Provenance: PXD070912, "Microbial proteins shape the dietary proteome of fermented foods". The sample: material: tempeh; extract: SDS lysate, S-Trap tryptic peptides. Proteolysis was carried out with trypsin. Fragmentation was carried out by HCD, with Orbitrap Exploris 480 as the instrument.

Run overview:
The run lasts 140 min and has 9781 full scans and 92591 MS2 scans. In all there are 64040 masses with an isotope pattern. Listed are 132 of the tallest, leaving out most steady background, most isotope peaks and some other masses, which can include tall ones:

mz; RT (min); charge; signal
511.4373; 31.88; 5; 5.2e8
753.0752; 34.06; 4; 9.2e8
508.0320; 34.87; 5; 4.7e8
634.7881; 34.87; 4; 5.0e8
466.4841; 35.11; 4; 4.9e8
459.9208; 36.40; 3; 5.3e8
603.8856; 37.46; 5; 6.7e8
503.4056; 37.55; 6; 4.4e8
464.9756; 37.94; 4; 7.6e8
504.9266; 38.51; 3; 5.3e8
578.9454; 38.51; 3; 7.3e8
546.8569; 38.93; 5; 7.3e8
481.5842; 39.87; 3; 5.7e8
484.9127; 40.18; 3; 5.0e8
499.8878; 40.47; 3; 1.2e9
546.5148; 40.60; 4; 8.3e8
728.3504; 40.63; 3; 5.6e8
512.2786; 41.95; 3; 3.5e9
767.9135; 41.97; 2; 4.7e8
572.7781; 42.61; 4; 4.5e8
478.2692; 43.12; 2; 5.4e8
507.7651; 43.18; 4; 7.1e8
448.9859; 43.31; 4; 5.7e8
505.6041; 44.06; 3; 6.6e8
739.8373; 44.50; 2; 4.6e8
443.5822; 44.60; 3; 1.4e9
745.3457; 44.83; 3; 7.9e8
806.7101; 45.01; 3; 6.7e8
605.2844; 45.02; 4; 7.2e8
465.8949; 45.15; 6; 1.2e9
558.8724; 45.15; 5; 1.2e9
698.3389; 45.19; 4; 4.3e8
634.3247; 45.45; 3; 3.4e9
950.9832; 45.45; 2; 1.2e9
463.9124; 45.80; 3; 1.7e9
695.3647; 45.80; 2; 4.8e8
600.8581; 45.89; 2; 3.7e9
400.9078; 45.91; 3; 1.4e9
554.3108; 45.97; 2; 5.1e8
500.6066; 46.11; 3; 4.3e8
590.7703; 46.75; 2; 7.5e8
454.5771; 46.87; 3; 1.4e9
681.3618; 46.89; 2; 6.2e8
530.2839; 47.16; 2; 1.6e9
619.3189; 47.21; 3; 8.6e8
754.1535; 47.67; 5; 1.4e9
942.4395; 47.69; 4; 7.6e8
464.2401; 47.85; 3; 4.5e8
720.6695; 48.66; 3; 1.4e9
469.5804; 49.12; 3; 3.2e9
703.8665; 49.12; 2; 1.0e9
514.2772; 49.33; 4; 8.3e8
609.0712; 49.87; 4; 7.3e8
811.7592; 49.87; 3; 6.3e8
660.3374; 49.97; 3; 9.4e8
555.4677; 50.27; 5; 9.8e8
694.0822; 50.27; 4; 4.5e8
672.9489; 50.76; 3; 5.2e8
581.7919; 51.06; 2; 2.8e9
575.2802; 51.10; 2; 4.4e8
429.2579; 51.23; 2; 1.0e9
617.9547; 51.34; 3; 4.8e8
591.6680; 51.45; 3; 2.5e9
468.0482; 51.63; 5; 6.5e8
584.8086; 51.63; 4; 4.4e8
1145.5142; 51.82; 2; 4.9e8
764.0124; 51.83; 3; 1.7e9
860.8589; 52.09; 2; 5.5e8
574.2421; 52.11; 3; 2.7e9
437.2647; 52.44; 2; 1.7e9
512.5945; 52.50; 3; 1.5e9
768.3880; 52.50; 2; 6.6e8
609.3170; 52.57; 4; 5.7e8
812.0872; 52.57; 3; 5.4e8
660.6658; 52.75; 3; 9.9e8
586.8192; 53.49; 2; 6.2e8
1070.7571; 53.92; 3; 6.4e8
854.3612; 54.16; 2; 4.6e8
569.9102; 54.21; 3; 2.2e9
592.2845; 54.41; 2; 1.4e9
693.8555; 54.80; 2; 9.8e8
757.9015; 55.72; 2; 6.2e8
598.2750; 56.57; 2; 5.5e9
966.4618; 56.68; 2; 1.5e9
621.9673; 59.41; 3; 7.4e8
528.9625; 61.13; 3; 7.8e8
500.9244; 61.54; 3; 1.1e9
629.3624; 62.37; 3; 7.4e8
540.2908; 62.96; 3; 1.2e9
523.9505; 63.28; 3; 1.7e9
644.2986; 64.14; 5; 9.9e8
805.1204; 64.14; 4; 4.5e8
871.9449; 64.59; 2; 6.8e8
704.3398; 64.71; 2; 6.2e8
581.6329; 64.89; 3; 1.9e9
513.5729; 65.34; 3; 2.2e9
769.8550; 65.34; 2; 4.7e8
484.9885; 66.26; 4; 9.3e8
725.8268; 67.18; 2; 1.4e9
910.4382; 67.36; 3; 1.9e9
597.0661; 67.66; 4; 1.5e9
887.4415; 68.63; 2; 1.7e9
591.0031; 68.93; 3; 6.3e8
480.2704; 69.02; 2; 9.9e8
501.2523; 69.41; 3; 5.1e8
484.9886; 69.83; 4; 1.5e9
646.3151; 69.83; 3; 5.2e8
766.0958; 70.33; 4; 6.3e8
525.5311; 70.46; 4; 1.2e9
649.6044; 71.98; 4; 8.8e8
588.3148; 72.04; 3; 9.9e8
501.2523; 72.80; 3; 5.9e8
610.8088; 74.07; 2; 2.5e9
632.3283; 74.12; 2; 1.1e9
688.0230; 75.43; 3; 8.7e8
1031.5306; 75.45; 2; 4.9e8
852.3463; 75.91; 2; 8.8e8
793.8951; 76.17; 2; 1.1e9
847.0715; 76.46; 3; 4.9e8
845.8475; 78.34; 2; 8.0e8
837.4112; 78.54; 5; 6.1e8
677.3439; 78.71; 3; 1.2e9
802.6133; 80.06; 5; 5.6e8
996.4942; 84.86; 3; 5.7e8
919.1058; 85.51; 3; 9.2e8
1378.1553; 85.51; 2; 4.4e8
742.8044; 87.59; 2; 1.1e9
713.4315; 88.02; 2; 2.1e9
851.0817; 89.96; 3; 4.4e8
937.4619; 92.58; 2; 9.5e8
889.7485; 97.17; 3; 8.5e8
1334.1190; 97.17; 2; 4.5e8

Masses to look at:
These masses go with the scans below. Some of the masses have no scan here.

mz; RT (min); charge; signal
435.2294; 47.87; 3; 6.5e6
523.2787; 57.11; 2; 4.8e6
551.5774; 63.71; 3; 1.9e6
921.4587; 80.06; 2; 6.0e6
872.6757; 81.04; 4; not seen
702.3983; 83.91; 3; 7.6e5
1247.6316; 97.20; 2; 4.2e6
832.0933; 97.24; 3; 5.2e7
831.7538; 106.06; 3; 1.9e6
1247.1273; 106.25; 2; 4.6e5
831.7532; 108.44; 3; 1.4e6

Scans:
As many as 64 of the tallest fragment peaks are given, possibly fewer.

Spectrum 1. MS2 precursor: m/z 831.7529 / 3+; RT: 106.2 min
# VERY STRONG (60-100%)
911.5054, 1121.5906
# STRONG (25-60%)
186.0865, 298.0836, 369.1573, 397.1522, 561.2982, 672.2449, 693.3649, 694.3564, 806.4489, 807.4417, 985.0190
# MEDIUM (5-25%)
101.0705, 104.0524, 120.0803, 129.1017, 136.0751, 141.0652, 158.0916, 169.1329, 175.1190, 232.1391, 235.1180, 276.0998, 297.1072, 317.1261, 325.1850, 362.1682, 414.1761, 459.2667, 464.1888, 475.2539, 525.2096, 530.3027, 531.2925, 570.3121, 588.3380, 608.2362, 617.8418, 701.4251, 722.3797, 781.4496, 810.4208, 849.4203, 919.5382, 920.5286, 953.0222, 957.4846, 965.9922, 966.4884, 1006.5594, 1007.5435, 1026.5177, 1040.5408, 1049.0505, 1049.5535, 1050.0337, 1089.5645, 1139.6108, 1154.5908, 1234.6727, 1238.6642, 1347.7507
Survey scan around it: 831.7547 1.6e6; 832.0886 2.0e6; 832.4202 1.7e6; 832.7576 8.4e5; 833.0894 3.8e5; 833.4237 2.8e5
Peak assignments:
mz,ion
175.12,y1 +R
722.38,y6
1121.59,y10
561.30,y10++
1234.67,y11 +L
617.84,y11++
1347.75,y12 +L
781.45,y14++ +TL
911.51,y16++ +PY
985.02,y17++ +M(ox)
1049.05,y18++ +Q
298.08,b3 +C(pyrocam)GP
397.15,b4 +V
525.21,b5 +Q
672.24,b6 +M(ox)
158.09,y1-NH3
953.02,y17-CH4SO++
1040.54,y18-NH3++
369.16,a4
810.42,p-CH4SO+++
276.10,internal QM(ox)
325.19,internal PVQ
362.17,internal PYT
475.25,internal PYTL
588.34,internal PYTLL
101.07,immonium Q
104.05,immonium M
120.08,immonium F
136.08,immonium Y
1049.55,y18++ isotope
Candidate peptides:
1. C(pyrocam)GPVQM(ox)PYTLLLPSSKEGLTFR | tentative, 40%
2. other | tentative, 60%

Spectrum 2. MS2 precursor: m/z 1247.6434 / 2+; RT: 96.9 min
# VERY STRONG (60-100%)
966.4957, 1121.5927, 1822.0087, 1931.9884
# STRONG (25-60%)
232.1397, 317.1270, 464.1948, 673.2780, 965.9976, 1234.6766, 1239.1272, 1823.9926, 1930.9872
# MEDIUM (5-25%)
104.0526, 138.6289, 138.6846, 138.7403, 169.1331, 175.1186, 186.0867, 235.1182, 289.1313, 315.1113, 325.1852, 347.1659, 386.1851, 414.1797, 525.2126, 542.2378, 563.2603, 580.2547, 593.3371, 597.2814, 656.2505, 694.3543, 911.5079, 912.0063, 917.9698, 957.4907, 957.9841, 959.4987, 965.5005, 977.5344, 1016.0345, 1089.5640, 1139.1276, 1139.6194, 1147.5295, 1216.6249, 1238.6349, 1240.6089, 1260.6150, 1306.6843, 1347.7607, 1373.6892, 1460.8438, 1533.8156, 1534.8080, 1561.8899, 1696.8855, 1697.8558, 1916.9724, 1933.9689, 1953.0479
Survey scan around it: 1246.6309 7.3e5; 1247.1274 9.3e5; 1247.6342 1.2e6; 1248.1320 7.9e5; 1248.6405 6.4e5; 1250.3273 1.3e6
Peak assignments:
mz,ion
175.12,y1 +R
593.34,y5
1121.59,y10
1234.68,y11 +L
1347.76,y12 +L
1460.84,y13 +L
1561.89,y14 +T
1822.01,y16 +PY
911.51,y16++
1953.05,y17 +M
315.11,b3 +C(cam)GP
414.18,b4 +V
542.24,b5 +Q
673.28,b6 +M
1147.53,b10
1260.62,b11 +L
1373.69,b12 +L
525.21,b5-NH3
656.25,b6-NH3
386.19,a4
1238.63,p-H2O++
1239.13,p-NH3++
325.19,internal PVQ
104.05,immonium M
912.01,y16++ isotope
Candidate peptides:
1. C(cam)GPVQMPYTLLLPSSKEGLTFR | confident, 99%

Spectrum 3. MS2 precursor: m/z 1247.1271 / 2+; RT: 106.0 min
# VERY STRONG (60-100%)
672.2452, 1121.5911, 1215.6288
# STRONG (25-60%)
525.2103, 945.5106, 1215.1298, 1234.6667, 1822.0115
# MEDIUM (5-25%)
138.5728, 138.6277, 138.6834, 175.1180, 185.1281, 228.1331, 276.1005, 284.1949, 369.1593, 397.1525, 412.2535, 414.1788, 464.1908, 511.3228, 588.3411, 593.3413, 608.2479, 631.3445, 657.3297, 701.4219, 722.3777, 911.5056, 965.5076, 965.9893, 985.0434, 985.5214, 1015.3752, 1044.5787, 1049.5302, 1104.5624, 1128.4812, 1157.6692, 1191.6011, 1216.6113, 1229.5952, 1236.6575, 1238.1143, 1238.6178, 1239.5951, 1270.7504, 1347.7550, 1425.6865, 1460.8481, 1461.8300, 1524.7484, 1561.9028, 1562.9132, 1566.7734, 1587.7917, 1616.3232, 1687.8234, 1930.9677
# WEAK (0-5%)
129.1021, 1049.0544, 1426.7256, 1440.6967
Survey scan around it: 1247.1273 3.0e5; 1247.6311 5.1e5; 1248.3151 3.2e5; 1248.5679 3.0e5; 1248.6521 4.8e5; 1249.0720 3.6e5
Compared with scan 2, this peptide measures about 1.03 Da lighter. Recurring here: that scan's y5, y10, y11, y12, y13, y14, y16 and y16++. Shifted by that mass: scan 2's b6 to 672.25.
Peak assignments:
mz,ion
175.12,y1 +R
593.34,y5
722.38,y6 +E
1121.59,y10
1234.67,y11 +L
1347.76,y12 +L
1460.85,y13 +L
1561.90,y14 +T
1822.01,y16 +PY
911.51,y16++
1049.05,y18++ +QM(ox)
397.15,b4
525.21,b5 +Q
672.25,b6 +M(ox)
1104.56,y10-NH3
608.25,b6-CH4SO
1128.48,b10-H2O
369.16,a4
1215.13,p-CH4SO++
1238.11,p-H2O++
1238.62,p-NH3++
228.13,internal VQ
276.10,internal QM(ox)
588.34,internal PYTLL
701.42,internal PYTLLL
1215.63,p-CH4SO++ isotope
1562.91,y14 isotope
Candidate peptides:
1. C(pyrocam)GPVQM(ox)PYTLLLPSSKEGLTFR | leaning, 70%
2. other | doubtful, 30%

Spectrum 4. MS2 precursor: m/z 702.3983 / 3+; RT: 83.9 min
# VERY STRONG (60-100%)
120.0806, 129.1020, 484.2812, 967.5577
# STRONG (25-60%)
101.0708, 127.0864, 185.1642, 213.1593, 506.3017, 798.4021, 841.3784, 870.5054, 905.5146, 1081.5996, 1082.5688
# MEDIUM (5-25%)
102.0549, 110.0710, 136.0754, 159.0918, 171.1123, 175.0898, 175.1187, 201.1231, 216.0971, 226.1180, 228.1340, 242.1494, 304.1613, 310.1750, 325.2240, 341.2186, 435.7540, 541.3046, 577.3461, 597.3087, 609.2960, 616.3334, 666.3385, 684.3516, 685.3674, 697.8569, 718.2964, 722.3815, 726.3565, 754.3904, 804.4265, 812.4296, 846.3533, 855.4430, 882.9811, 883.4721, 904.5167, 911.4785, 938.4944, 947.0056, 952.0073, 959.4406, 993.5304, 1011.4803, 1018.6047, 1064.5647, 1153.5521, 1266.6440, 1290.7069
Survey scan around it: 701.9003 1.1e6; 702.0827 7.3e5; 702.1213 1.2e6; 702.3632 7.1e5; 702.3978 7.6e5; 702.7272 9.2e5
Peak assignments:
mz,ion
175.12,y1 +R
870.51,y7
435.75,y7++
967.56,y8 +P
484.28,y8++
1081.60,y9 +N
541.30,y9++
882.98,y15++
947.01,y16++ +Q
213.16,b2 +VL
341.22,b3 +Q
798.40,b7
911.48,b8 +L
1064.56,y9-NH3
938.49,y16-NH3++
666.34,b6-NH3
185.16,a2
101.07,immonium Q
102.05,immonium E
Candidate peptides:
1. VLQNDIDLLNPPVELEKR | fairly confident, 90%

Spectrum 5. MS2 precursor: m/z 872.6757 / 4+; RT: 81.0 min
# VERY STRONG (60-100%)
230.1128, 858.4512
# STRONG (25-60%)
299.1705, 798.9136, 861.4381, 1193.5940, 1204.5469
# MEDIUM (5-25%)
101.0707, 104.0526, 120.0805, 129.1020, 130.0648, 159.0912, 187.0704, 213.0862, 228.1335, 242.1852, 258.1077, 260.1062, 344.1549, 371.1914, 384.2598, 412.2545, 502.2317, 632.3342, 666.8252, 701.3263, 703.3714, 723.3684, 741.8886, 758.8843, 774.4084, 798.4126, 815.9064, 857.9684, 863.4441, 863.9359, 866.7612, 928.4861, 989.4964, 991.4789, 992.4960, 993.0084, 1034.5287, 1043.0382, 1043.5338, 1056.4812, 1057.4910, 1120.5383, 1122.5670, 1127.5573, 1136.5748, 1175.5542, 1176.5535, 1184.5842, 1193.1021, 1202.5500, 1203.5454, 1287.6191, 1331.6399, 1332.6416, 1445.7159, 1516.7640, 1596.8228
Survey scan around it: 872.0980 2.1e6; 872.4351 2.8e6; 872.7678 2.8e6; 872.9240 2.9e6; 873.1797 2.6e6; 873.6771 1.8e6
Peak assignments:
mz,ion
632.33,y5
703.37,y6 +A
774.41,y7 +A
861.44,y8 +S
989.50,y9 +Q
1120.54,y10 +M
1122.57,y22++
187.07,b2 +DA
258.11,b3 +A
371.19,b4 +L
502.23,b5 +M
701.33,b7 +QA
1184.58,b24++
230.11,a3
299.17,internal LGQ
101.07,immonium Q
104.05,immonium M
Candidate peptides:
1. DAALMQATENQALGQTQKGGPASVMQSAATENLR | fairly confident, 90%

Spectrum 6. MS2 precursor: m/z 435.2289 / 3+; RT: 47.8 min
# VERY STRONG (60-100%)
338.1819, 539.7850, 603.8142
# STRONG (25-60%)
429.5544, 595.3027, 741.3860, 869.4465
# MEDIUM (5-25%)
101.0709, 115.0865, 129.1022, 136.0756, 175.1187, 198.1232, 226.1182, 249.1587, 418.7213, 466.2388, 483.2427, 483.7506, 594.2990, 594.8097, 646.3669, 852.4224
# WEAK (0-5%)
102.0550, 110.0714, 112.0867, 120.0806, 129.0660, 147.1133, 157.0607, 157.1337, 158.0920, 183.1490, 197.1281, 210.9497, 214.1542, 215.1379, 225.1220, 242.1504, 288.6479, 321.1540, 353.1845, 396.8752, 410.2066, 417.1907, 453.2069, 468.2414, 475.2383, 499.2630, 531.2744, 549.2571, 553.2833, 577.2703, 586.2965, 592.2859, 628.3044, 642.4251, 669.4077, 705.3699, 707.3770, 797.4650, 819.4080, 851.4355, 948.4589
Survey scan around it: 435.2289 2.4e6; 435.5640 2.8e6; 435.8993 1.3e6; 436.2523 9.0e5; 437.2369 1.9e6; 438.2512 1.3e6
Peak assignments:
mz,ion
175.12,y1 +R
338.18,y2 +Y
453.21,y3 +D
418.72,y6++ +NLR
483.24,y7++ +E
539.79,y8++ +L
603.81,y9++ +Q
226.12,b2 +PQ
468.24,b4 +LE
483.75,b8++
158.09,y1-NH3
321.15,y2-NH3
592.29,y4-NH3
705.37,y5-NH3
353.18,y5-NH3++
819.41,y6-NH3
410.21,y6-NH3++
948.46,y7-NH3
531.27,y8-NH3++
594.81,y9-H2O++
595.30,y9-NH3++
475.24,b8-NH3++
198.12,a2
429.55,p-NH3+++
214.15,internal QL-CO
242.15,internal QL
499.26,internal NLRD
101.07,immonium Q
102.06,immonium E
112.09,immonium R-NH3
136.08,immonium Y
Candidate peptides:
1. PQLENLRDYR | confident, 99%

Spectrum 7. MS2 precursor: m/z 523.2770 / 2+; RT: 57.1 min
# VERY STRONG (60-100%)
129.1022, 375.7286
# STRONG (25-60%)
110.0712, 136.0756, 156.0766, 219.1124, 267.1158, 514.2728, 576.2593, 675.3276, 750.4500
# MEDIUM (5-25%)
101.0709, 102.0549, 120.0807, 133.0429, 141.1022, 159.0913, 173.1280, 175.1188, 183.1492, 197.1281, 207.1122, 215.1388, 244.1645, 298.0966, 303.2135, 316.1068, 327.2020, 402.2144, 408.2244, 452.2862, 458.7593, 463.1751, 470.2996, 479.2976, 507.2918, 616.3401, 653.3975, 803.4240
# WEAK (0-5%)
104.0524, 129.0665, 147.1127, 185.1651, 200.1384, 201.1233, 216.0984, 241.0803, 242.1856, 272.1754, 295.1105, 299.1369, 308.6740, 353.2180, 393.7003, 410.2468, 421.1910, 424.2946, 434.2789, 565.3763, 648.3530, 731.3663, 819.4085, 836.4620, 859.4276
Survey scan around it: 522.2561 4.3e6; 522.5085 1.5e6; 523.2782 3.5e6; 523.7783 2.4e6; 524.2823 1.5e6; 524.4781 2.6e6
Peak assignments:
mz,ion
156.08,y1 +H
316.11,y2 +C(cam)
463.18,y3 +F
576.26,y4 +I
675.33,y5 +V
803.42,y6 +K
402.21,y6++
458.76,y7++ +L
470.30,b4
298.10,y2-H2O
393.70,y6-NH3++
353.22,b3-H2O
452.29,b4-H2O
102.05,a1
215.14,a2
514.27,p-H2O++
421.19,internal IFC(cam)
110.07,immonium H
120.08,immonium F
133.04,immonium C(cam)
Candidate peptides:
1. ELKVIFC(cam)H | confident, 99%

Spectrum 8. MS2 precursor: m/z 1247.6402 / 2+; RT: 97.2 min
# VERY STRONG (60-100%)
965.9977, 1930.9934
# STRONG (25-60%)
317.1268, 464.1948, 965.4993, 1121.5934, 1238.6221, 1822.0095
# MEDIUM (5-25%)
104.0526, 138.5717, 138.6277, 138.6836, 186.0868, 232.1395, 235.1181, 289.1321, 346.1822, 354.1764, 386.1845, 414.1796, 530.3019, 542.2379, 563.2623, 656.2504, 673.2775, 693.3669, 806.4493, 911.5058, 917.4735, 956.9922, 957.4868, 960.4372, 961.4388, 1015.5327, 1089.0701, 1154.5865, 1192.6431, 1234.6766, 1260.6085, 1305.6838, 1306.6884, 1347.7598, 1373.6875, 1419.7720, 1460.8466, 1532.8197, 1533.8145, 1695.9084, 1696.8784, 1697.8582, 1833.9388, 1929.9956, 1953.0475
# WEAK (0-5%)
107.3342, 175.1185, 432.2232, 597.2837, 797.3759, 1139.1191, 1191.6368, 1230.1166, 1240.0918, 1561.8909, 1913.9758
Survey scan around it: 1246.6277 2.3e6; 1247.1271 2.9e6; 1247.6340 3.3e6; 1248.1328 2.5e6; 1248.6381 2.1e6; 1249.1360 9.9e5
The same precursor as scan 2 and at about the same time. Recurring here: scan 2's y10, y11, y12, y13, y14, y16, y16++ and y17.
Peak assignments:
mz,ion
175.12,y1 +R
1121.59,y10
1234.68,y11 +L
1347.76,y12 +L
1460.85,y13 +L
1561.89,y14 +T
1822.01,y16 +PY
911.51,y16++
1953.05,y17 +M
1139.12,y20++ +PVQ
414.18,b4
542.24,b5 +Q
673.28,b6 +M
1260.61,b11
1373.69,b12 +L
656.25,b6-NH3
386.18,a4
104.05,immonium M
Candidate peptides:
1. C(cam)GPVQMPYTLLLPSSKEGLTFR | fairly confident, 90%
Likely interfering peptide: NAMFVPHYNLNANSIIYALNGR (2+), giving b2 186.09, y2 232.14, b3 317.13, y3 346.18, b4 464.19, y5 530.30, b5 563.26, y6 693.37, b7 797.38, y7 806.45, b8 960.44, y12 1305.68, y14 1532.82, y17 1930.00

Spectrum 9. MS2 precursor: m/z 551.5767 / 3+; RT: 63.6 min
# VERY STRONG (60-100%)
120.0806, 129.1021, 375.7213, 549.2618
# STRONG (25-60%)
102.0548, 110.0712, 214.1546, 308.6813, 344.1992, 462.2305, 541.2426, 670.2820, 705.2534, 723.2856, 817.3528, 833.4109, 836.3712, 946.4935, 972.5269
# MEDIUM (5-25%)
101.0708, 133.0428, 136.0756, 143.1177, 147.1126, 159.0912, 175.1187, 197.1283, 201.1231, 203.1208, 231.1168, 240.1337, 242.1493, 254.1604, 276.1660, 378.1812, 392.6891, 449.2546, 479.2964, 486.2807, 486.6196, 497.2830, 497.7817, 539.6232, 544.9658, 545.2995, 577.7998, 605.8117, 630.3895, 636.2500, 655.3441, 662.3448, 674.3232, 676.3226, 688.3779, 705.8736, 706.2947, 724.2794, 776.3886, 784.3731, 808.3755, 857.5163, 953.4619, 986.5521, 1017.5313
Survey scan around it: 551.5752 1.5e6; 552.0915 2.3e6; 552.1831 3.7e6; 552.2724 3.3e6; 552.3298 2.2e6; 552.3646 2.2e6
Peak assignments:
mz,ion
147.11,y1 +K
378.18,y3 +C(cam)A
541.24,y4 +Y
670.28,y5 +E
817.35,y6 +F
636.25,b5
723.29,b6 +S
836.37,b7 +L
129.10,y1-H2O
201.12,y2-NH3
808.38,a7
102.05,immonium E
120.08,immonium F
133.04,immonium C(cam)
136.08,immonium Y
Candidate peptides:
1. RC(cam)FDGSLFEYC(cam)AK | confident, 99%
Likely interfering peptide: QLAALHALGNISGETR (3+), giving y1 175.12, b2 242.15, y2 276.17, y4 462.23, y5 549.26, y6 662.34, y7 776.39, y8 833.41, y9 946.49, y10 1017.53

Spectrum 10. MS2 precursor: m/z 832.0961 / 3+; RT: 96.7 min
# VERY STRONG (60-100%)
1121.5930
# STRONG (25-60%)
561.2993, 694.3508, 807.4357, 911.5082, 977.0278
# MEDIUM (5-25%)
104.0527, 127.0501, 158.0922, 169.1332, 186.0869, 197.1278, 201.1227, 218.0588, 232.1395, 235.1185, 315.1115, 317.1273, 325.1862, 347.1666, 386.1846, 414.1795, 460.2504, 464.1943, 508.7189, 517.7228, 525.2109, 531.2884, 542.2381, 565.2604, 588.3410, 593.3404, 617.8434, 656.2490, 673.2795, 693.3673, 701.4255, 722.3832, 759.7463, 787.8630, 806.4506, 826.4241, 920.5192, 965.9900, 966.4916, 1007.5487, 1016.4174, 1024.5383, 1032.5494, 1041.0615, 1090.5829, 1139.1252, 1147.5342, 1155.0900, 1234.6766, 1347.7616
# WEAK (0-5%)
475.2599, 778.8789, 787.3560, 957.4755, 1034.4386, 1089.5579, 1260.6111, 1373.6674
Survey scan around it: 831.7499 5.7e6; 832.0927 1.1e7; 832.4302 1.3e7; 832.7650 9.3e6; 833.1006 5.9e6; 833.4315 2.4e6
Same neutral mass as scan 8, at another charge and at about the same time. Recurring here: scan 8's b5, b6, b11, y10, y11, y12, y16++ and y20++.
Peak assignments:
mz,ion
593.34,y5
722.38,y6 +E
1024.54,y9 +SSK
1121.59,y10 +P
561.30,y10++
1234.68,y11 +L
617.84,y11++
1347.76,y12 +L
911.51,y16++
977.03,y17++ +M
1041.06,y18++ +Q
1090.58,y19++ +V
1139.13,y20++ +P
759.75,y20+++
218.06,b2 +C(cam)G
315.11,b3 +P
414.18,b4 +V
542.24,b5 +Q
673.28,b6 +M
1034.44,b9 +PYT
1147.53,b10 +L
1260.61,b11 +L
158.09,y1-NH3
460.25,y8-H2O++
1032.55,y18-NH3++
525.21,b5-NH3
656.25,b6-NH3
386.18,a4
826.42,p-NH3+++
169.13,internal PV-CO
197.13,internal PV
325.19,internal PVQ
588.34,internal PYTLL
701.43,internal PYTLLL
104.05,immonium M
Candidate peptides:
1. C(cam)GPVQMPYTLLLPSSKEGLTFR | confident, 99%

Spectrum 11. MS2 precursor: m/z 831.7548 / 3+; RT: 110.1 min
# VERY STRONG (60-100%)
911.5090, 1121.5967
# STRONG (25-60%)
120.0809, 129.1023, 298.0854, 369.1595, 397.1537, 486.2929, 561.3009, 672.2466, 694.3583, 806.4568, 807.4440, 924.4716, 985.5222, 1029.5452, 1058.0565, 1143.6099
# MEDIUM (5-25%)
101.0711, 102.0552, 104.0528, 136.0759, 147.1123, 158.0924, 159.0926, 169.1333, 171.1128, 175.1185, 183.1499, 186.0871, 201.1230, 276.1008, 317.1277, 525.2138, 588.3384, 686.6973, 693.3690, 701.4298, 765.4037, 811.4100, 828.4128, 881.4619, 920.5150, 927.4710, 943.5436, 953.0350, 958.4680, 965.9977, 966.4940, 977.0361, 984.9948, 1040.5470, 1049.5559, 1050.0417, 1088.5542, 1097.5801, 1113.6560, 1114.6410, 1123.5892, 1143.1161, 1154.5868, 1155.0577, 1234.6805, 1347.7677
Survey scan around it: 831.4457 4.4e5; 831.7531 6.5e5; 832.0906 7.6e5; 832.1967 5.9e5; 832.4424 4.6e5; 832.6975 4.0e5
Peak assignments:
mz,ion
175.12,y1 +R
1121.60,y10
561.30,y10++
1234.68,y11 +L
1347.77,y12 +L
911.51,y16++
298.09,b3 +C(pyrocam)GP
397.15,b4 +V
525.21,b5 +Q
672.25,b6 +M(ox)
158.09,y1-NH3
1040.55,y18-NH3++
369.16,a4
588.34,internal PYTLL
101.07,immonium Q
102.06,immonium E
104.05,immonium M
120.08,immonium F
136.08,immonium Y
Candidate peptides:
1. C(pyrocam)GPVQM(ox)PYTLLLPSSKEGLTFR | tentative, 40%
2. other | tentative, 60%

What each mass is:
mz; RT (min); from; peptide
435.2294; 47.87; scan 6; PQLENLRDYR
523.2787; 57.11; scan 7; ELKVIFC(cam)H
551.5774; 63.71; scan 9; RC(cam)FDGSLFEYC(cam)AK
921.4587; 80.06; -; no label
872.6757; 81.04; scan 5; DAALMQATENQALGQTQKGGPASVMQSAATENLR
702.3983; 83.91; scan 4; VLQNDIDLLNPPVELEKR
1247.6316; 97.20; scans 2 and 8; C(cam)GPVQMPYTLLLPSSKEGLTFR
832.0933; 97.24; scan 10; C(cam)GPVQMPYTLLLPSSKEGLTFR
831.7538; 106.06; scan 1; C(pyrocam)GPVQM(ox)PYTLLLPSSKEGLTFR (only a guess)
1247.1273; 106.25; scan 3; C(pyrocam)GPVQM(ox)PYTLLLPSSKEGLTFR (uncertain)
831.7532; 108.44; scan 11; C(pyrocam)GPVQM(ox)PYTLLLPSSKEGLTFR (only a guess)